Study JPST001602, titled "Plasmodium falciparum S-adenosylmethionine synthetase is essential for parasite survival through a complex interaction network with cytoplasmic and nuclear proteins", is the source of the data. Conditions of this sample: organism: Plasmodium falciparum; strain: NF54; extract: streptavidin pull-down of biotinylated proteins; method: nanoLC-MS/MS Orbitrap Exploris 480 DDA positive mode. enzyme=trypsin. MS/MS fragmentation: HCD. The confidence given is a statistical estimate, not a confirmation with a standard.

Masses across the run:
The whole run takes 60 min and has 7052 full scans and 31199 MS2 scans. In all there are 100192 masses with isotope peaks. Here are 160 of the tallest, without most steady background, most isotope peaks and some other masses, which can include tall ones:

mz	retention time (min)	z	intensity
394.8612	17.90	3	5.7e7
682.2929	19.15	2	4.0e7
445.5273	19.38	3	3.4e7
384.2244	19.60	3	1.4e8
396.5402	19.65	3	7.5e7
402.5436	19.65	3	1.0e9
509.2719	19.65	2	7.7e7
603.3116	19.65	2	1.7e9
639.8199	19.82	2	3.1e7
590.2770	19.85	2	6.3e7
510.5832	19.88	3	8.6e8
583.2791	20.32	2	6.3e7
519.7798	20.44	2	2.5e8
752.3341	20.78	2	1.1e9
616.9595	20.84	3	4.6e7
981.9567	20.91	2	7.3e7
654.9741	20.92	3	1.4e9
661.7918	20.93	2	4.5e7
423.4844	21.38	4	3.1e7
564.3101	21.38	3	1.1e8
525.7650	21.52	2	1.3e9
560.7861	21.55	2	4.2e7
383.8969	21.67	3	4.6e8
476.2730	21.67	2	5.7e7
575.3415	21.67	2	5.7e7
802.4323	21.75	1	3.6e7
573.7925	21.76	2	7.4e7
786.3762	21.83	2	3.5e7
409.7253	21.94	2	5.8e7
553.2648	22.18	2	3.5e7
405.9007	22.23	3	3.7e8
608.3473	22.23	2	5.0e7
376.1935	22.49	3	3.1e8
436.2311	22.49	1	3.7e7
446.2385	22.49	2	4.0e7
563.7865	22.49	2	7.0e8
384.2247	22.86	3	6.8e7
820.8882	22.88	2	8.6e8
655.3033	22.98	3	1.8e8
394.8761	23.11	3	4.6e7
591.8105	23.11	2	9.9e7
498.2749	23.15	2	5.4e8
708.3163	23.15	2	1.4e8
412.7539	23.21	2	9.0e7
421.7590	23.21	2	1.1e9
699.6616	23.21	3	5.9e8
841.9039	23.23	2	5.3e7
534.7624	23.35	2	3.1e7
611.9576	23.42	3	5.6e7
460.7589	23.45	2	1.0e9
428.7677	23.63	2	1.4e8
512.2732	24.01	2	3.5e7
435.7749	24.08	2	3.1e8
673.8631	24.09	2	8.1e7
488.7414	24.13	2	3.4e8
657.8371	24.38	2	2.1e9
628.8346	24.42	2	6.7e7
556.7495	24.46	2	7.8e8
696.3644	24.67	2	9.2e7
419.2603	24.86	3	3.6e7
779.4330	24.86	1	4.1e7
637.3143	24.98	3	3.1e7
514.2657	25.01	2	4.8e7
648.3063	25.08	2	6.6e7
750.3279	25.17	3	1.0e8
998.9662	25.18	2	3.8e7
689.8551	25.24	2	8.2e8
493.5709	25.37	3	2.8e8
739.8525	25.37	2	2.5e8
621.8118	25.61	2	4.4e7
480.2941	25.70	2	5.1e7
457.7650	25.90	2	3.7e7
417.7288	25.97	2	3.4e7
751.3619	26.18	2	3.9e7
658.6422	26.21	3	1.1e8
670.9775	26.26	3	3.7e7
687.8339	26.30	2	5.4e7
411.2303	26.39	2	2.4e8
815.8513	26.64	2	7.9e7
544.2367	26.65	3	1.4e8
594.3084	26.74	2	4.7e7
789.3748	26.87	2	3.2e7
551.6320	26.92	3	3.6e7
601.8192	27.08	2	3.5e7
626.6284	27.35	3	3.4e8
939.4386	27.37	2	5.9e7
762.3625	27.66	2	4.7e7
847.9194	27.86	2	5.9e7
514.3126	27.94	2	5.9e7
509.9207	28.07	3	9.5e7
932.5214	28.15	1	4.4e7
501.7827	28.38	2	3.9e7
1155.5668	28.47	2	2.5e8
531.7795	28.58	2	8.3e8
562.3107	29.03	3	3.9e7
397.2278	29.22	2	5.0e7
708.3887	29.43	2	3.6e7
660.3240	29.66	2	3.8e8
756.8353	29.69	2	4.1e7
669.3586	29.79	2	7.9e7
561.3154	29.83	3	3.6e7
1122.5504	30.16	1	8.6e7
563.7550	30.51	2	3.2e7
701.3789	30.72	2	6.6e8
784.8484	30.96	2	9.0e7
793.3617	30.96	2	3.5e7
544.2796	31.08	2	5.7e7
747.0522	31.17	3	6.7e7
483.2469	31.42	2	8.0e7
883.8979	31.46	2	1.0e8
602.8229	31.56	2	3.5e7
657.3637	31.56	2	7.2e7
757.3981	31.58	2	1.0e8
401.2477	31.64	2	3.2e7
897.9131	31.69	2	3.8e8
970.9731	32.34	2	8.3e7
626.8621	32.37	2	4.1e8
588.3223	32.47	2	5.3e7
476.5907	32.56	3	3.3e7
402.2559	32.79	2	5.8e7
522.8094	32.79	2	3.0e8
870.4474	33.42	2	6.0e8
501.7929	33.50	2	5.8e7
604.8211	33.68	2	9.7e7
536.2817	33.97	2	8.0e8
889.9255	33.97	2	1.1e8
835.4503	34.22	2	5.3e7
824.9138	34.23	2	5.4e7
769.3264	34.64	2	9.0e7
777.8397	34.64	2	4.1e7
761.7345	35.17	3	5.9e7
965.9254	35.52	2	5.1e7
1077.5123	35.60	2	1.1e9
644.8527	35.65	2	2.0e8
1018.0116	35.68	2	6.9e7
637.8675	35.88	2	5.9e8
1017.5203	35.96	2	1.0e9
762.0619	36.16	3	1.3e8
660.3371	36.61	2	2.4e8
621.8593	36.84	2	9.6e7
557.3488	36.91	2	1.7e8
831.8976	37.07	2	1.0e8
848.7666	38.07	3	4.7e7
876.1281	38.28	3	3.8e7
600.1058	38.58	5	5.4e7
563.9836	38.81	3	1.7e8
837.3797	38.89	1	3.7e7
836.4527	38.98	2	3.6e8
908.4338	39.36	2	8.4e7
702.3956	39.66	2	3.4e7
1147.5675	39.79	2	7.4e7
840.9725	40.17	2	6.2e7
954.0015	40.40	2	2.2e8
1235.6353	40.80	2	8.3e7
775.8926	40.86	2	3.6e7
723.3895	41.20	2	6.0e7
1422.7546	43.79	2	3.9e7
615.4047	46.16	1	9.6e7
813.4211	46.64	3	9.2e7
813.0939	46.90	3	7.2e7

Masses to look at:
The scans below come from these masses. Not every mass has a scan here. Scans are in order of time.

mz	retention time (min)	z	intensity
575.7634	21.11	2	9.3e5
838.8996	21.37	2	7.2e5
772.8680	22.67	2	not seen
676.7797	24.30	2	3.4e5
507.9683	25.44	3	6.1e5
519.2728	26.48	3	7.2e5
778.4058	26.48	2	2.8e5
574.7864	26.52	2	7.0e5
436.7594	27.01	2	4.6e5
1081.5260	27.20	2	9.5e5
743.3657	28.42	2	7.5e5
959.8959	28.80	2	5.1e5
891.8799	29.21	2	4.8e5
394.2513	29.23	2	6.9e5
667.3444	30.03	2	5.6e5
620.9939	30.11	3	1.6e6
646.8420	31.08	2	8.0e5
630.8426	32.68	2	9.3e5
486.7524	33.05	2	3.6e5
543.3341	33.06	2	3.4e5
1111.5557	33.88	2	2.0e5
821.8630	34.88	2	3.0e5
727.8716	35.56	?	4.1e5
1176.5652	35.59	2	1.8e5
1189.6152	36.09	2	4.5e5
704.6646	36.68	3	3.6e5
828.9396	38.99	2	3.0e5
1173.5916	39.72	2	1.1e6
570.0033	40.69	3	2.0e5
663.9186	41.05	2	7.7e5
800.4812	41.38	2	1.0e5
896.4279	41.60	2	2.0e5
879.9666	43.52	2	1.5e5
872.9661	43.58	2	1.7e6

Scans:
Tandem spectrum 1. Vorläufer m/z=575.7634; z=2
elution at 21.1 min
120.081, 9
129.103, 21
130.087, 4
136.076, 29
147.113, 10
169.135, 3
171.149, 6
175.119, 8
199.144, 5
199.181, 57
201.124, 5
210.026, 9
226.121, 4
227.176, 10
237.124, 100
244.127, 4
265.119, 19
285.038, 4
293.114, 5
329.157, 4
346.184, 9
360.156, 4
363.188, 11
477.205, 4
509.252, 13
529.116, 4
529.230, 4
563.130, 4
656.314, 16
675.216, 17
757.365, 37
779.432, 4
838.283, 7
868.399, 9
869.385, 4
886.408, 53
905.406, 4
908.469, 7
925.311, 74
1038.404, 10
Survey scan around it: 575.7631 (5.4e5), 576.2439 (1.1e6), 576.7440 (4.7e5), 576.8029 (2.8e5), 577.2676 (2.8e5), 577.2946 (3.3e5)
Plausible peptides:
- TYETFYGNR 99%
Peak identities:
237.12  a2
886.41  y7
757.37  y6
136.08  immonium Y
265.12  b2
656.31  y5
509.25  y4
868.40  y7-H2O
120.08  immonium F
346.18  y3
175.12  y1
293.11  YE internal
329.16  y3-NH3
869.39  y7-NH3

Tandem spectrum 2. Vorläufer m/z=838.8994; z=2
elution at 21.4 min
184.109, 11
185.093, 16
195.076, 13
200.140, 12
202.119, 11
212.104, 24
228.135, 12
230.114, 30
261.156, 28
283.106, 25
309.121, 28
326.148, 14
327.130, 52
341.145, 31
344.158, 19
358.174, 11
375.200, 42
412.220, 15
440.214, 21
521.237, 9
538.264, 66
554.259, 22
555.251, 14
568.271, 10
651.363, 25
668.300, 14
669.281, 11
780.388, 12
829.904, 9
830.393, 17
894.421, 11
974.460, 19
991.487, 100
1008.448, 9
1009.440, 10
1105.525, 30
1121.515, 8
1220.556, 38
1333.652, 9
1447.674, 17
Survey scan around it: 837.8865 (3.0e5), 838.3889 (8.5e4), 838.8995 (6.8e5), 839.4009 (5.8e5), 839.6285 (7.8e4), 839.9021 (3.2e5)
Plausible peptides:
- QTNLDNPNEIYNNK 99%
Peak identities:
991.49  y8
538.26  y4
327.13  b3-NH3
375.20  y3
1220.56  y10
341.15  PNE internal
1105.53  y9
230.11  b2
261.16  y2
212.10  b2-H2O
554.26  b5-H2O
440.21  b4-NH3
974.46  y8-NH3
344.16  b3
1447.67  y12
830.39  precursor-NH3++
668.30  b6-H2O
326.15  b3-H2O
555.25  b5-NH3
228.14  NL internal
200.14  NL-CO internal
780.39  y6
202.12  a2
358.17  y3-NH3
894.42  y7
669.28  b6-NH3
1333.65  y11
1008.45  b9-H2O
829.90  precursor-H2O++
521.24  y4-NH3
1121.52  b10-H2O

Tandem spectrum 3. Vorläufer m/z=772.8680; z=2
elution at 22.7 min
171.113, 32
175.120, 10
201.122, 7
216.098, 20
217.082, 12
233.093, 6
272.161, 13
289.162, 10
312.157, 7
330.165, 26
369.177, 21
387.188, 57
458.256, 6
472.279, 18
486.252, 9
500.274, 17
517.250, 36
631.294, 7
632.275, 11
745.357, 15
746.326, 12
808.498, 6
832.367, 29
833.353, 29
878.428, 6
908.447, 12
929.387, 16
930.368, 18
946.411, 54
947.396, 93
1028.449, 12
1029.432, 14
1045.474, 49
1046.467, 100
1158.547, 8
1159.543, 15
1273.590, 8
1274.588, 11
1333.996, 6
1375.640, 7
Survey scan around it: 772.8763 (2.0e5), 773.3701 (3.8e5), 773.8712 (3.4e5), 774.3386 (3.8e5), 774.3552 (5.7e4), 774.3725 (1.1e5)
Plausible peptides:
- GITDIVNSNNNNNR 90%
Peak identities:
387.19  b4
946.41  y8
1045.47  y9
517.25  y4
171.11  b2
832.37  y7
330.17  ITD internal
369.18  b4-H2O
472.28  a5
500.27  b5
929.39  y8-NH3
272.16  b3
217.08  TD internal
1028.45  y9-NH3
1274.59  y11 isotope
175.12  y1
289.16  y2
1273.59  y11
312.16  ITD-H2O internal
631.29  y5

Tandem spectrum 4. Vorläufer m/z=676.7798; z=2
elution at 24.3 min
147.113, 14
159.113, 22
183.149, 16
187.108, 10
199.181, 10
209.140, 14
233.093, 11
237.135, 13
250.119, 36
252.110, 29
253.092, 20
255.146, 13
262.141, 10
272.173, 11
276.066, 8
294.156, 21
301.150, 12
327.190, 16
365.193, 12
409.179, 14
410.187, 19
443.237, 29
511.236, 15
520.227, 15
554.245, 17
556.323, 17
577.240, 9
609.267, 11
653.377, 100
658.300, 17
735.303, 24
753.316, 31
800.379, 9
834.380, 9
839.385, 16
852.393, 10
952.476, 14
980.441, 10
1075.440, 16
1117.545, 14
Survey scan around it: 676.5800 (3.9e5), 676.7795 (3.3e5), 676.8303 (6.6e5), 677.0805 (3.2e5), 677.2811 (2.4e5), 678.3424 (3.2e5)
Plausible peptides:
- NYDC[Carbamidomethyl]FVYEDK 90%
Peak identities:
250.12  a2
554.25  y4
1075.44  y8
147.11  y1
262.14  y2
800.38  y6

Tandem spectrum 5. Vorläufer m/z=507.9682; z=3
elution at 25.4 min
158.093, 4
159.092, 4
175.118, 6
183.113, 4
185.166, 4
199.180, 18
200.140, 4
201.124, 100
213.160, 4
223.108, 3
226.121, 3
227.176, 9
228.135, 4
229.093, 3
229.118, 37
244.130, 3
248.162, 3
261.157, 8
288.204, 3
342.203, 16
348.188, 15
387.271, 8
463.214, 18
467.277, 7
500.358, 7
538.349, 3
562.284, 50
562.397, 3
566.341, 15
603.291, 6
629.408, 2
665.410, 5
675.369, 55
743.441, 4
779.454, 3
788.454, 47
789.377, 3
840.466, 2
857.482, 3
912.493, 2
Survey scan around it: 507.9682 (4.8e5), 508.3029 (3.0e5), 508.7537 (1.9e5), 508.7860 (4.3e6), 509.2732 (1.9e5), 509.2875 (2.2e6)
Plausible peptides:
- NRPVVVNNEIVIR 90%
Peak identities:
566.34  b5
387.27  y3
500.36  y4
467.28  b4
175.12  y1
665.41  b6
743.44  y6
158.09  y1-NH3
538.35  a5
857.48  y7
288.20  y2
779.45  b7
840.47  y7-NH3
629.41  y5

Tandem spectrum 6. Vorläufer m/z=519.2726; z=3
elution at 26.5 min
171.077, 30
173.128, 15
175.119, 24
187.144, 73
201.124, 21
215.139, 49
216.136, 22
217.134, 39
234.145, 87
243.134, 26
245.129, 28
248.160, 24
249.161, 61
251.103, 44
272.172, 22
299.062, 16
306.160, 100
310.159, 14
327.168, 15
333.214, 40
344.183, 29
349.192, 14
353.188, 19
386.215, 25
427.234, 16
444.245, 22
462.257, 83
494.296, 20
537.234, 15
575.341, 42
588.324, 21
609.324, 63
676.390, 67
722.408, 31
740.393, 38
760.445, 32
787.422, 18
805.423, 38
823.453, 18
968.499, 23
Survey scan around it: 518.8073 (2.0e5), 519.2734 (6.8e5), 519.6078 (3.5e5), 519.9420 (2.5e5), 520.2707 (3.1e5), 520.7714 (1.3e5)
Plausible peptides:
- NTKPFYETIEVSK 99%
Peak identities:
234.15  y2
462.26  y4
676.39  y6
575.34  y5
333.21  y3
805.42  y7
344.18  ETI internal
968.50  y8
216.14  y2-H2O
444.25  y4-H2O
787.42  y7-H2O
537.23  PFYE internal
327.17  b3-NH3

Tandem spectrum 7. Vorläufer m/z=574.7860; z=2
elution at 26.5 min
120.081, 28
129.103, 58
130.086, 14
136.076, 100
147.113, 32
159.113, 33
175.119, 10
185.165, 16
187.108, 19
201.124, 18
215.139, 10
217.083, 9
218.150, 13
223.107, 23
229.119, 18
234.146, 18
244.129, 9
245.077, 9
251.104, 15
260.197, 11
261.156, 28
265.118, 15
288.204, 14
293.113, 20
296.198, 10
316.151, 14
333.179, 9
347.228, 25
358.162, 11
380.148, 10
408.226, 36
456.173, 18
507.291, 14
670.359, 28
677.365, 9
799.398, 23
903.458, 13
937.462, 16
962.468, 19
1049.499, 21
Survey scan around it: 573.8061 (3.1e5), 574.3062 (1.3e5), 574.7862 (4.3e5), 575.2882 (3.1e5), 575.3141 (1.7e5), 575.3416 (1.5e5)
Plausible peptides:
- VSYEYVFNK 99%
Peak identities:
136.08  immonium Y
129.10  y1-H2O
408.23  y3
159.11  a2
147.11  y1
670.36  y5
120.08  immonium F
261.16  y2
799.40  y6
223.11  SY-CO internal
1049.50  y8
293.11  YE internal
187.11  b2
962.47  y7
265.12  YE-CO internal
251.10  SY internal
507.29  y4
130.09  y1-NH3
380.15  SYE internal
244.13  y2-NH3

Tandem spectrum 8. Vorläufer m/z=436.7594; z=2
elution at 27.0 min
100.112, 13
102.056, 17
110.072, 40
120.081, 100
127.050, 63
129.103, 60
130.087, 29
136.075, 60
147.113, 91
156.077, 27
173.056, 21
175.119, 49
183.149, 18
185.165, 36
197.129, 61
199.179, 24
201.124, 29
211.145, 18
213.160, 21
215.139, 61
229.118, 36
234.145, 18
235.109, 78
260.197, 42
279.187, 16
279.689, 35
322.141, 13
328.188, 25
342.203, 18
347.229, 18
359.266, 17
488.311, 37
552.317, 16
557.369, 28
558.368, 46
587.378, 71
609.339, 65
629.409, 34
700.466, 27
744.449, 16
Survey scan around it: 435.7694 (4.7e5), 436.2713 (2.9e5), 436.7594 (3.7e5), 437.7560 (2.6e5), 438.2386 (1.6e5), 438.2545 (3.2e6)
Plausible peptides:
- GDLVEVIK 99%
Peak identities:
147.11  y1
587.38  y5
129.10  y1-H2O
260.20  y2
488.31  y4
130.09  y1-NH3
700.47  y6
328.19  DLV internal
173.06  b2
342.20  LVE internal
359.27  y3
102.06  immonium E

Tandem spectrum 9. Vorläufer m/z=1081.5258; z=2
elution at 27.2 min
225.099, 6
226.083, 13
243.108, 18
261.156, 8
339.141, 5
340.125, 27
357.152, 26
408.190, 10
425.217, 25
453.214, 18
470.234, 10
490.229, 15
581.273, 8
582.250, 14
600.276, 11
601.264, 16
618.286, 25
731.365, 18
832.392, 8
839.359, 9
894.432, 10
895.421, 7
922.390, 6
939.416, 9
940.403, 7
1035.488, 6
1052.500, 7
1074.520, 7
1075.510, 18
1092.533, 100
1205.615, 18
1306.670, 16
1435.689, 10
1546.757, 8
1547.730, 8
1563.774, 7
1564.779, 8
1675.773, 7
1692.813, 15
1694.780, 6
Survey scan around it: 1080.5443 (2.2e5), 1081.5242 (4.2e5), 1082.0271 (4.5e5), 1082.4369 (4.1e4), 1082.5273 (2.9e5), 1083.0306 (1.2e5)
Plausible peptides:
- QNNIEQETLPTYIQNDNK 99%
Peak identities:
1092.53  y9
340.13  b3-NH3
357.15  b3
618.29  y5
1205.62  y10
731.37  y6
1075.51  y9-NH3
243.11  b2
453.21  b4-NH3
601.26  y5-NH3
1306.67  y11
490.23  y4
1692.81  y14
582.25  b5-NH3
226.08  b2-NH3
600.28  y5-H2O
470.23  b4
894.43  y7
1435.69  y12
939.42  b8-H2O
839.36  b7-NH3
1564.78  y13 isotope
581.27  b5-H2O
261.16  y2
1546.76  y13-NH3
1052.50  b9-H2O
1563.77  y13
1675.77  y14-NH3
1074.52  y9-H2O
940.40  b8-NH3
225.10  b2-H2O
339.14  b3-H2O

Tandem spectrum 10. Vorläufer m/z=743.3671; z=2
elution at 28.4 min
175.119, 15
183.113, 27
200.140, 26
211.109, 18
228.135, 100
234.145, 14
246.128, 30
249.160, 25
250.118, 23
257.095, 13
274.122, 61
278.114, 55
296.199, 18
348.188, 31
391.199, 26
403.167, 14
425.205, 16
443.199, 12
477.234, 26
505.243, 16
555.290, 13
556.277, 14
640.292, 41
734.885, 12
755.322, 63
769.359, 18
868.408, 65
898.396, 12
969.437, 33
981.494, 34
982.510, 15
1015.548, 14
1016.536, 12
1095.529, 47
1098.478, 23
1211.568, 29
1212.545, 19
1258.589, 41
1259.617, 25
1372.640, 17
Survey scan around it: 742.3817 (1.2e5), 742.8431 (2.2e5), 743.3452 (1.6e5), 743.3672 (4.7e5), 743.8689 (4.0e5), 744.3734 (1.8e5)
Plausible peptides:
- INYNLIDYENSK 99%
Peak identities:
228.14  b2
868.41  y7
755.32  y6
278.11  NY internal
1095.53  y9
640.29  y5
1258.59  y10
981.49  y8
348.19  y3
200.14  a2
477.23  y4
391.20  b3
250.12  NY-CO internal
211.11  b2-NH3
1372.64  y11
505.24  b4
234.15  y2

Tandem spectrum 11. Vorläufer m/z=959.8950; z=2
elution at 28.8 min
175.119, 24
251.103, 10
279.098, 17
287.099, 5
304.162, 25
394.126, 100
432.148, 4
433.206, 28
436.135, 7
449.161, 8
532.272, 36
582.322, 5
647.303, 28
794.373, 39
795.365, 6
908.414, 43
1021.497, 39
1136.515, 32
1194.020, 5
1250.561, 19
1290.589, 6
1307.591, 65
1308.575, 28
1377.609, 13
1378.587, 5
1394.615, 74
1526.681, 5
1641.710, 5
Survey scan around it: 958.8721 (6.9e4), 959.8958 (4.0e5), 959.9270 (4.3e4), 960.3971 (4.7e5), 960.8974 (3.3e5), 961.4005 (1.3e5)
Plausible peptides:
- YDDMSGNDLNFDVEER 99%
Peak identities:
394.13  b3
1394.62  y12
1307.59  y11
908.41  y7
1021.50  y8
794.37  y6
532.27  y4
1136.52  y9
647.30  y5
433.21  y3
304.16  y2
175.12  y1
1250.56  y10
279.10  b2
1377.61  y12-NH3
251.10  a2
287.10  GND internal

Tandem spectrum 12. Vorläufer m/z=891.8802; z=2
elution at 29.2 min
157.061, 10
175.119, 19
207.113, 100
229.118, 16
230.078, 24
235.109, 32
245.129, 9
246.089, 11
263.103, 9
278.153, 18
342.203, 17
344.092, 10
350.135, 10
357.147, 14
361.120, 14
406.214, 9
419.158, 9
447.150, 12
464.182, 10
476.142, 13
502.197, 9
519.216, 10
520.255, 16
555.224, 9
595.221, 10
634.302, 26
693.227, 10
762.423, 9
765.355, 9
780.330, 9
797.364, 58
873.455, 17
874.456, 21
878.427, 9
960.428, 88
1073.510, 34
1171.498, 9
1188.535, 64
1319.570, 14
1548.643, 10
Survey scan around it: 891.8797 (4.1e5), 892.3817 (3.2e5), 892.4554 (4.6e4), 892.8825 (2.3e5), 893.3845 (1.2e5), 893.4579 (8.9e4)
Plausible peptides:
- SFDNMDIYYNNQMK 99%
Peak identities:
207.11  a2
960.43  y7
1188.54  y9
797.36  y6
1073.51  y8
235.11  b2
634.30  y5
230.08  DN internal
278.15  y2
520.26  y4
229.12  DI internal
361.12  DNM internal
1319.57  y10
476.14  DNMD internal
447.15  b4-NH3
246.09  NM internal
464.18  b4
693.23  b6-NH3
1548.64  y12
350.14  b3
595.22  b5
1171.50  y9-NH3
406.21  y3
555.22  YYNN internal
780.33  y6-NH3
263.10  FD internal

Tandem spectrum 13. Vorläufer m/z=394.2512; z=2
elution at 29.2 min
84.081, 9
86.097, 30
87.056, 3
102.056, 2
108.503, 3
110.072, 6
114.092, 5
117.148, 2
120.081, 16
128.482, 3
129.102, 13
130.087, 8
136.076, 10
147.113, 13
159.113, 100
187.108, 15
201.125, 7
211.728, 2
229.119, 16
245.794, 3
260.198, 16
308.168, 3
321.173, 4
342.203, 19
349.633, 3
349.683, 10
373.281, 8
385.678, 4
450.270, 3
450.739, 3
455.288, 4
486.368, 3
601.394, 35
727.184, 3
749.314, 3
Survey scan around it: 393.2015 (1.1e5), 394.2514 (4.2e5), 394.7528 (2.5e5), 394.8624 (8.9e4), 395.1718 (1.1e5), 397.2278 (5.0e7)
Plausible peptides:
- SVDLLLK 95%
Peak identities:
159.11  a2
601.39  y5
86.10  immonium L/I
342.20  DLL internal
260.20  y2
229.12  DL internal
187.11  b2
147.11  y1
129.10  y1-H2O
84.08  immonium K-NH3
373.28  y3
130.09  y1-NH3
201.13  DL-CO internal
455.29  DLLL internal
486.37  y4

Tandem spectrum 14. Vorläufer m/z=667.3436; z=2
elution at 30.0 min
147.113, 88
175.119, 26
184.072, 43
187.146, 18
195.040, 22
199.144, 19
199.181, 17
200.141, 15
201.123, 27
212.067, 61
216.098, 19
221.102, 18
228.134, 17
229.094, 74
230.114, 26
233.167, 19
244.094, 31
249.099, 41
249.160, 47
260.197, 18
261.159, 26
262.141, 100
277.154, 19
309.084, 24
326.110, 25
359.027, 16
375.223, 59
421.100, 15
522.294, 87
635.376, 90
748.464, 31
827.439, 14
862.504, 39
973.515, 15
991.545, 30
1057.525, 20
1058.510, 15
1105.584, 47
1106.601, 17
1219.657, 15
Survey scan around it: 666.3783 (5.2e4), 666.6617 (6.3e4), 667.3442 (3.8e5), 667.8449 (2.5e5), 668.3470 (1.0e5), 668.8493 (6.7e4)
Plausible peptides:
- NNNENILFIDK 99%
Peak identities:
262.14  y2
635.38  y5
147.11  y1
522.29  y4
229.09  b2
212.07  b2-NH3
375.22  y3
1105.58  y9
862.50  y7
244.09  NE internal
748.46  y6
991.55  y8
261.16  LF internal
326.11  b3-NH3
233.17  LF-CO internal
216.10  NE-CO internal
228.13  NI internal
200.14  NI-CO internal

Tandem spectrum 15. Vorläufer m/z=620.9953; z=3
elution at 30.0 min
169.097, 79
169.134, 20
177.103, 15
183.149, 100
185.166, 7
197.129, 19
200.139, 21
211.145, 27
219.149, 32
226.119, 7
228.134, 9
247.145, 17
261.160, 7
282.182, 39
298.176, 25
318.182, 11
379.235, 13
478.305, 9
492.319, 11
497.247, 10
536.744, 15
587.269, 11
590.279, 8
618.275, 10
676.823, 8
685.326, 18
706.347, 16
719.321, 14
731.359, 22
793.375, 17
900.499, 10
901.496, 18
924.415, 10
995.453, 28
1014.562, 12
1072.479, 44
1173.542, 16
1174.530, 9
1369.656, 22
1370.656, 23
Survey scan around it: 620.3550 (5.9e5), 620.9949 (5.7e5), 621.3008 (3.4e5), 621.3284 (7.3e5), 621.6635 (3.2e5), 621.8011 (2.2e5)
Plausible peptides: no peptide assigned

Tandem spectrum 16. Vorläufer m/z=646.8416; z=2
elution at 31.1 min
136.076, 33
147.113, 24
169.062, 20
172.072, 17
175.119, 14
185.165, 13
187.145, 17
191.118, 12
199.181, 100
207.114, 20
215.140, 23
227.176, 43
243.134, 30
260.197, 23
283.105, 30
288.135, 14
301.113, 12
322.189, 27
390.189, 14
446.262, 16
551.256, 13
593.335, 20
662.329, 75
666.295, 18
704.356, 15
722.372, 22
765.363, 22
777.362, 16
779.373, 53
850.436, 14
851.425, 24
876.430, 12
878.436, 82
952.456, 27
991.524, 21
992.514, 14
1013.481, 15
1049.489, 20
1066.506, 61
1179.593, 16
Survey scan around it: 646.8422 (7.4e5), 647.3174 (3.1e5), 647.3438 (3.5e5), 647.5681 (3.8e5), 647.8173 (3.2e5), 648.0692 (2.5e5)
Plausible peptides:
- LLNTEEFADLK 99%
Peak identities:
199.18  a2
1066.51  y9
227.18  b2
952.46  y8
851.43  y7
147.11  y1
260.20  y2
722.37  y6
1049.49  y9-NH3
593.34  y5
1179.59  y10
446.26  y4
704.36  y6-H2O

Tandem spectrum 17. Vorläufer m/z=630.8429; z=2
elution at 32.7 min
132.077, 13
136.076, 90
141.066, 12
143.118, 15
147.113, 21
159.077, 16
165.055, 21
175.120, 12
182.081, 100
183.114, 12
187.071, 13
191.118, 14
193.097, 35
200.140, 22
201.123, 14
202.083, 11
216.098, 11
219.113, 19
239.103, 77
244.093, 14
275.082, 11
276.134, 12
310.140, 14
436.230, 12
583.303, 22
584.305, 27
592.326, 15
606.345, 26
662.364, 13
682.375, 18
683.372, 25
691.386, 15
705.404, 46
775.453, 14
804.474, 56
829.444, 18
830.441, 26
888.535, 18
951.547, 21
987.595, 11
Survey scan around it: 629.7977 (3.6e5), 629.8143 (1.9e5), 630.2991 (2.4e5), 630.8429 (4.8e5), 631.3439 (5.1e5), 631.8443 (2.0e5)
Plausible peptides:
- IGAIHNVVFAGY 99%
Peak identities:
182.08  y1
136.08  immonium Y
239.10  y2
804.47  b8
705.40  b7
951.55  b9
219.11  FA internal
143.12  a2
310.14  y3
191.12  FA-CO internal
276.13  FAG internal
436.23  AIHN internal

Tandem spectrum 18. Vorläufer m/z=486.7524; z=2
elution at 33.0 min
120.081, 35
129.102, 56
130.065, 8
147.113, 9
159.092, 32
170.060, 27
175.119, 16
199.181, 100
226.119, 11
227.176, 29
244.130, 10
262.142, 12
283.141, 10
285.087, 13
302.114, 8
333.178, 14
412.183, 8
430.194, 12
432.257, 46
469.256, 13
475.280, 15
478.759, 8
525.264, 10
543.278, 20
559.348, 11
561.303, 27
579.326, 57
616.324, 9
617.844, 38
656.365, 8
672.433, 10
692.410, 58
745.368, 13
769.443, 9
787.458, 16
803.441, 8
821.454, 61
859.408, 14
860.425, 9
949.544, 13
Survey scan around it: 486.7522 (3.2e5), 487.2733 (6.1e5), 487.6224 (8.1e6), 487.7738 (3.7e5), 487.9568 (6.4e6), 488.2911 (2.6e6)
Plausible peptides:
- LNEFFFR 90%
Peak identities:
120.08  immonium F
175.12  y1
859.41  y6
745.37  y5
469.26  y3
616.32  y4
Another precursor seems to contribute: WDILIADK, 2+, precursor 487.27. Ions: y1 147.11, y2 262.14, b2 302.11, y3 333.18, y5 559.35, y6 672.43, y7 787.46

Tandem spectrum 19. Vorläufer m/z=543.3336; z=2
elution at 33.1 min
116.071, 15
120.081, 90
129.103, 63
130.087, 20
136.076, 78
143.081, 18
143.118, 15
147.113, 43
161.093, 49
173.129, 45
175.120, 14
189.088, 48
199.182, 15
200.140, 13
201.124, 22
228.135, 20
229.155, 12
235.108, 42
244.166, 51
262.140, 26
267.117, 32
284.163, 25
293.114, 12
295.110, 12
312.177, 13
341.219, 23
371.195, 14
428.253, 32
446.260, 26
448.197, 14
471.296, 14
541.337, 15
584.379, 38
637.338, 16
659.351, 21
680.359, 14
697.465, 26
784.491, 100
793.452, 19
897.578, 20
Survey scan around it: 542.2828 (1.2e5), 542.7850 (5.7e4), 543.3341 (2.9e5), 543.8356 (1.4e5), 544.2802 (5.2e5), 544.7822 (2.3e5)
Plausible peptides:
- TSISIINLPK 99%
Peak identities:
784.49  y7
129.10  y1-H2O
244.17  y2
161.09  a2
189.09  b2
147.11  y1
584.38  y5
428.25  SIIN internal
697.47  y6
284.16  b3-H2O
341.22  IIN internal
130.09  y1-NH3
897.58  y8
371.20  b4-H2O
471.30  y4

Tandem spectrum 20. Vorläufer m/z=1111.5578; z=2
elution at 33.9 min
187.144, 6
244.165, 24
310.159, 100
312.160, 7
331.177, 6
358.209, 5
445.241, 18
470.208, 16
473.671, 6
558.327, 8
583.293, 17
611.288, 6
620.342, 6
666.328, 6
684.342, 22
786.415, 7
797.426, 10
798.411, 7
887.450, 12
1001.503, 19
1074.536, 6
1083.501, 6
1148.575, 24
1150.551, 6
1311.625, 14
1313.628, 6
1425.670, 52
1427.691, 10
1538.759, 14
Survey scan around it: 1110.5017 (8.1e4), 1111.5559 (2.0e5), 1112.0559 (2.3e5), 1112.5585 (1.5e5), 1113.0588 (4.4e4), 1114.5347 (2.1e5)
Plausible peptides:
- TLDK[Biotin]INYFNTNNISNPK 90%
Peak identities:
1425.67  y12
244.17  y2
1148.58  y10
684.34  b4
1001.50  y9
445.24  y4
583.29  LDK[Biotin] internal
470.21  DK[Biotin] internal
1538.76  y13
1311.63  y11
887.45  y8
797.43  b5
558.33  y5
312.16  b3-H2O
786.42  y7
666.33  b4-H2O
187.14  a2
1074.54  b7
358.21  y3

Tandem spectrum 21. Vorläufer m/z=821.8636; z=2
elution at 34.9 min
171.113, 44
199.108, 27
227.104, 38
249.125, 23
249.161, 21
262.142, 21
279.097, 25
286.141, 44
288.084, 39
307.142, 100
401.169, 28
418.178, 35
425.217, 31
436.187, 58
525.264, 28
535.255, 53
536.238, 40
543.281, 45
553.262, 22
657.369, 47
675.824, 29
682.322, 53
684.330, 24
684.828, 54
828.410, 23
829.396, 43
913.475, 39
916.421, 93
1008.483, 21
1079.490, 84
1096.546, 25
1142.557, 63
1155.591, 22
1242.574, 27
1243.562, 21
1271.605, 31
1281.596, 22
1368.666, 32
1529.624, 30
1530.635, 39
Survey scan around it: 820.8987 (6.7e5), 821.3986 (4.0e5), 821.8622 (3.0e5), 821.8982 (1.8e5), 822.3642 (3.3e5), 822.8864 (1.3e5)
Plausible peptides:
- IGDDYYSFFVEC[Carbamidomethyl]K 99%
Peak identities:
307.14  y2
916.42  y7
1079.49  y8
436.19  y3
682.32  y5
535.26  y4
286.14  b3
171.11  b2
829.40  y6
1530.64  y12 isotope
288.08  GDD internal
418.18  y3-H2O
1529.62  y12
401.17  b4
1242.57  y9
279.10  DY internal

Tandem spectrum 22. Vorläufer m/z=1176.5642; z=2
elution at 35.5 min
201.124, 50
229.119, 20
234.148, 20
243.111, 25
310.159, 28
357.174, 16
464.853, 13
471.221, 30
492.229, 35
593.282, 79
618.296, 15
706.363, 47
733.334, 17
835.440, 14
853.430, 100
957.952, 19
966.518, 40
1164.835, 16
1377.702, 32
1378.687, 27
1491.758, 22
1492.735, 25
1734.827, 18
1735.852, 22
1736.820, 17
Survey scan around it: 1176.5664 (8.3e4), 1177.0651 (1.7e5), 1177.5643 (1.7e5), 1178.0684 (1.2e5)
Plausible peptides:
- DIQNFDQNGK[Biotin]IFLTEESK 90%
Peak identities:
853.43  y7
593.28  y5
201.12  a2
706.36  y6
966.52  y8
492.23  y4
1377.70  y10
471.22  b4
243.11  QN internal
1491.76  y11
234.15  y2
229.12  b2
1734.83  y13
357.17  b3
618.30  b5

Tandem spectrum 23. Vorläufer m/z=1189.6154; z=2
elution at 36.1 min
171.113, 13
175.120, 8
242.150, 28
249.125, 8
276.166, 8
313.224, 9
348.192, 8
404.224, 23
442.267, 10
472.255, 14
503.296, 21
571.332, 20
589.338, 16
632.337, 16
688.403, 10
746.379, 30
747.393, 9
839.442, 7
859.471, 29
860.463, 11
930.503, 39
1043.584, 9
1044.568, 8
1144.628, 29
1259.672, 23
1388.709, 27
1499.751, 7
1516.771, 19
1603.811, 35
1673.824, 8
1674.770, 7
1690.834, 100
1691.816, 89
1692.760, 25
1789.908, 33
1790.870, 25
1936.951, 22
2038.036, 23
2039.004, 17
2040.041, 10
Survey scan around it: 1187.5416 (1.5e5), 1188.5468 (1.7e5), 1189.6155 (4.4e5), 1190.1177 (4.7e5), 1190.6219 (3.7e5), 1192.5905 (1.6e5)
Plausible peptides:
- GLAVTFVSSQEDTLALNEVQTR 99%
Peak identities:
1690.83  y15
930.50  y8
1603.81  y14
1789.91  y16
746.38  y6
859.47  y7
1144.63  y10
242.15  b3
1388.71  y12
1259.67  y11
2038.04  y18
404.22  y3
1936.95  y17
503.30  y4
571.33  b6-H2O
1516.77  y13
589.34  b6
632.34  y5
171.11  b2
442.27  b5
688.40  b7
1043.58  y9
348.19  VTF internal
249.13  TF internal
276.17  y2
1673.82  y15-NH3
175.12  y1
1499.75  y13-NH3

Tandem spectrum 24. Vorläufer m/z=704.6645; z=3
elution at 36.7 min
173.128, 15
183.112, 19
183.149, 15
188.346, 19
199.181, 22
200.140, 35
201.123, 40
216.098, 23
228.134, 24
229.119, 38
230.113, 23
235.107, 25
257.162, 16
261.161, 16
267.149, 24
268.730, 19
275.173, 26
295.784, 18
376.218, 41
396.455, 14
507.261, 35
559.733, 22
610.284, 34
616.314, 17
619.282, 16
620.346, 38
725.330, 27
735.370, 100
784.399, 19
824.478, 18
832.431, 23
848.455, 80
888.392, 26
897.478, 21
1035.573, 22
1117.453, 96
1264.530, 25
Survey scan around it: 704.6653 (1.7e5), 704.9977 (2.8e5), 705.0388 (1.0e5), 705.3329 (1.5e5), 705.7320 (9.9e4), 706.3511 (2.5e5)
Plausible peptides:
- TNSGHIDYNDFLDIMTQK 99%
Peak identities:
735.37  y6
1117.45  b10
848.46  y7
376.22  y3
201.12  ID-CO internal
620.35  y5
229.12  ID internal
507.26  y4
725.33  b7
275.17  y2
888.39  b8
1264.53  b11
216.10  b2
230.11  TQ internal
257.16  y2-H2O
261.16  FL internal

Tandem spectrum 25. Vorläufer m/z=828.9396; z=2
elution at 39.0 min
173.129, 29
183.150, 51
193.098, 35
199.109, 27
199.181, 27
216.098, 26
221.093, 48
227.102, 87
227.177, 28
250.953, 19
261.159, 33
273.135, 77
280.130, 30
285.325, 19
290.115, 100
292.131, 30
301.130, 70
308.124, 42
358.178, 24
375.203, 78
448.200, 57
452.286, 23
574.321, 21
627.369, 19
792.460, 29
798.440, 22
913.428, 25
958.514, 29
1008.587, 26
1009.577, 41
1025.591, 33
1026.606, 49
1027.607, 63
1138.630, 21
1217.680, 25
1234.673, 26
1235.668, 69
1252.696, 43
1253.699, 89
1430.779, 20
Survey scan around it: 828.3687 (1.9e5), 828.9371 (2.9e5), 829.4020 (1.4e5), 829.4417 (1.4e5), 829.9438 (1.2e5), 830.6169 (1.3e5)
Plausible peptides: not identified

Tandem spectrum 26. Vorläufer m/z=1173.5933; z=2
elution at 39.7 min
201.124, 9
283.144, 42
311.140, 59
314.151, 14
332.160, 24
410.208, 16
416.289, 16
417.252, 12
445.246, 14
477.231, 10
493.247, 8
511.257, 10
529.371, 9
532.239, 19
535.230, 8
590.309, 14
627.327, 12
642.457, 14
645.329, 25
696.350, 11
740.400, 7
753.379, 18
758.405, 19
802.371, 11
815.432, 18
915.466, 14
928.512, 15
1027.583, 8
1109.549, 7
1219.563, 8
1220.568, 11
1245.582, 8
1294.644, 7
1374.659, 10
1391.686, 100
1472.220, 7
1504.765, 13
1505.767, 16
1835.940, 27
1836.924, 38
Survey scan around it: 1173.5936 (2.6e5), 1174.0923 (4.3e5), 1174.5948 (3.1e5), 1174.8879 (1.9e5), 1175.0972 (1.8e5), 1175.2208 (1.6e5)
Plausible peptides:
- YFVTPSFLPGQNELYINTDK 99%
Peak identities:
1391.69  y12
311.14  b2
283.14  a2
1835.94  y16
332.16  PSF internal
753.38  y6
410.21  b3
1505.77  y13 isotope
445.25  FVTP internal
314.15  PSF-H2O internal
590.31  y5
1504.77  y13
696.35  y12++
1220.57  y10-NH3
1374.66  y12-NH3
511.26  b4
477.23  y4
201.12  VT internal
493.25  b4-H2O
1294.64  y11

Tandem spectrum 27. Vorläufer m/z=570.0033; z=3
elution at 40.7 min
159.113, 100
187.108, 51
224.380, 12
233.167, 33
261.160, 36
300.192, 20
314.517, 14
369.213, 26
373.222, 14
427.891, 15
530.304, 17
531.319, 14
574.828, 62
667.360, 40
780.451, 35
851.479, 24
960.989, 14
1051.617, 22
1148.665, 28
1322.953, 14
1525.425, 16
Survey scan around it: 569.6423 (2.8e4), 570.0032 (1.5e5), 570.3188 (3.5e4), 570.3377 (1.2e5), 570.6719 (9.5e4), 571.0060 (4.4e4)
Plausible peptides:
- SVLFLPSLAIHLQNR 99%
Peak identities:
159.11  a2
574.83  y10++
187.11  b2
667.36  y5
261.16  LF internal
780.45  y6
233.17  LF-CO internal
1148.67  y10
369.21  PSLA internal
851.48  y7
1051.62  y9
300.19  b3
530.30  y4

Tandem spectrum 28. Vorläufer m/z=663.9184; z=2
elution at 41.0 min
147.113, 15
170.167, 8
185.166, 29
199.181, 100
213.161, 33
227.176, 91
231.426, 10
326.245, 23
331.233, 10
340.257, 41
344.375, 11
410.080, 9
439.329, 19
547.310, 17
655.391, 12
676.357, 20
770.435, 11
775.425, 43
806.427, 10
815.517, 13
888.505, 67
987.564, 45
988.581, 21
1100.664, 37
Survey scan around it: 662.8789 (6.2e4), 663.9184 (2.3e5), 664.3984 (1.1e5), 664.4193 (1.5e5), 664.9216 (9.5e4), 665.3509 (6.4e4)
Plausible peptides:
- LIIVLVESELAK 99%
Peak identities:
199.18  a2
227.18  b2
888.51  y8
987.56  y9
775.43  y7
340.26  b3
1100.66  y10
213.16  IV internal
185.17  IV-CO internal
326.25  IIV internal
676.36  y6
439.33  b4
547.31  y5
147.11  y1
655.39  precursor-NH3++
331.23  y3

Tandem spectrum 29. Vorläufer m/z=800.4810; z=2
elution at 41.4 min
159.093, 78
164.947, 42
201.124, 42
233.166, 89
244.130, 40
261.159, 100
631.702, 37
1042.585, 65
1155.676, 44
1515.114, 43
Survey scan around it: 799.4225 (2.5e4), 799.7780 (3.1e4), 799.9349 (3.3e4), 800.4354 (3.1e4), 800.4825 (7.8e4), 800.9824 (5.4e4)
Plausible peptides:
- FILAIVNNELIVNK 60%
- another sequence or form 40%
Peak identities:
261.16  b2
233.17  a2
1042.59  y9
1155.68  y10
244.13  y2-NH3

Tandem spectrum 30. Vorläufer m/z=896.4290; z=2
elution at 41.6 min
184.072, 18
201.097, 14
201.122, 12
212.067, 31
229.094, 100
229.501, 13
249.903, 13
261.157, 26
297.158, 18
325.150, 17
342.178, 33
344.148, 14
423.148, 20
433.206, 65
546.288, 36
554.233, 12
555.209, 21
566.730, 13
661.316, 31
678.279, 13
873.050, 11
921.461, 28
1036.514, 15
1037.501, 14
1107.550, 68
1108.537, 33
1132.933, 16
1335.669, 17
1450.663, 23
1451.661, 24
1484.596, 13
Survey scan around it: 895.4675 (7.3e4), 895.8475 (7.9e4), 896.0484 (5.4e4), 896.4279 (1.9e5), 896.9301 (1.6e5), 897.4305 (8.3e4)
Plausible peptides:
- NNLDDIADFLDIGDNK 99%
Peak identities:
229.09  b2
1107.55  y10
433.21  y4
546.29  y5
342.18  b3
661.32  y6
212.07  b2-NH3
921.46  y8
261.16  y2
1451.66  y13 isotope
1450.66  y13
555.21  b5-NH3
325.15  b3-NH3
1335.67  y12
1036.51  y9
201.10  a2
344.15  LDD internal

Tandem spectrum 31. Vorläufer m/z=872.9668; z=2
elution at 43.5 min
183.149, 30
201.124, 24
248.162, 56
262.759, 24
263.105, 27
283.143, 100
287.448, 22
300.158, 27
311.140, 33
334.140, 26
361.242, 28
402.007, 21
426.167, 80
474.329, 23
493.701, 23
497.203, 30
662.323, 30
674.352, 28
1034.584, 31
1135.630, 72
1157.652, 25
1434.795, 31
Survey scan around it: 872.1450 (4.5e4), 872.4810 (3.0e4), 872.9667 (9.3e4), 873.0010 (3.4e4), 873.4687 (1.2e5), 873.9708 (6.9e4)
Plausible peptides:
- YFDALTNADFLLITK 99%
Peak identities:
283.14  a2
426.17  b3
1135.63  y10
248.16  y2
311.14  b2
1034.58  y9
1434.80  y13
497.20  b4
361.24  y3
300.16  DAL internal
263.11  FD internal
334.14  FDA internal
474.33  y4

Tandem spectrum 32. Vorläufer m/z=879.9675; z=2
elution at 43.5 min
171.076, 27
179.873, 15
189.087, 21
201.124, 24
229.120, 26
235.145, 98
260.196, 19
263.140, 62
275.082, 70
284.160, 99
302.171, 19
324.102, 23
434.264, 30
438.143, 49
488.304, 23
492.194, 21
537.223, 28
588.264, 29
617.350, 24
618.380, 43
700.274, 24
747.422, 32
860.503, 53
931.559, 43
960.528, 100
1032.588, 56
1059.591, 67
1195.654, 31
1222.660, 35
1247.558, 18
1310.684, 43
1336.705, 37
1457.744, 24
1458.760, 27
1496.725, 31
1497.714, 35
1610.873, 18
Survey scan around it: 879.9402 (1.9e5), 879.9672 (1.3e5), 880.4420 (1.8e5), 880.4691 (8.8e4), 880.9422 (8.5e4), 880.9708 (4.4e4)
Plausible peptides:
- STLFDYTAIEALTSVK 99%
Peak identities:
284.16  b3-H2O
1032.59  y10
860.50  y8
618.38  y6
931.56  y9
1310.68  y12
747.42  y7
1195.65  y11
434.26  y4
171.08  b2-H2O
1457.74  y13
189.09  b2
302.17  b3

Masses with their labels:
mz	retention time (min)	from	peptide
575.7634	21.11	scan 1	TYETFYGNR
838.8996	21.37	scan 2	QTNLDNPNEIYNNK
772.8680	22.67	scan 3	GITDIVNSNNNNNR
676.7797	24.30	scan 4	NYDC[Carbamidomethyl]FVYEDK
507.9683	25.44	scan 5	NRPVVVNNEIVIR
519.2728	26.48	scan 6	NTKPFYETIEVSK
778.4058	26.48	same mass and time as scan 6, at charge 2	NTKPFYETIEVSK
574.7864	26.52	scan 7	VSYEYVFNK
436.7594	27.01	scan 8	GDLVEVIK
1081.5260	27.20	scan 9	QNNIEQETLPTYIQNDNK
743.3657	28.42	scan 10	INYNLIDYENSK
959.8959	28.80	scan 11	YDDMSGNDLNFDVEER
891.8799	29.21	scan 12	SFDNMDIYYNNQMK
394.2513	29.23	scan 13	SVDLLLK
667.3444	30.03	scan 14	NNNENILFIDK
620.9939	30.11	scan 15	unknown
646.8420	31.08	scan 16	LLNTEEFADLK
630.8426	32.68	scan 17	IGAIHNVVFAGY
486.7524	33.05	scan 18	LNEFFFR
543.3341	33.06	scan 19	TSISIINLPK
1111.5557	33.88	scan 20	TLDK[Biotin]INYFNTNNISNPK
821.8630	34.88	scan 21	IGDDYYSFFVEC[Carbamidomethyl]K
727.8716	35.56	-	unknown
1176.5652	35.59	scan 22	DIQNFDQNGK[Biotin]IFLTEESK
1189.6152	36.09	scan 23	GLAVTFVSSQEDTLALNEVQTR
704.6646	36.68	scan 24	TNSGHIDYNDFLDIMTQK
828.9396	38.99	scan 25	unknown
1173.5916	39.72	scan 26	YFVTPSFLPGQNELYINTDK
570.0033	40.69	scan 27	SVLFLPSLAIHLQNR
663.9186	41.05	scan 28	LIIVLVESELAK
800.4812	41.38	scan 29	FILAIVNNELIVNK (uncertain)
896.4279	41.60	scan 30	NNLDDIADFLDIGDNK
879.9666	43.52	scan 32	STLFDYTAIEALTSVK
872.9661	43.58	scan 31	YFDALTNADFLLITK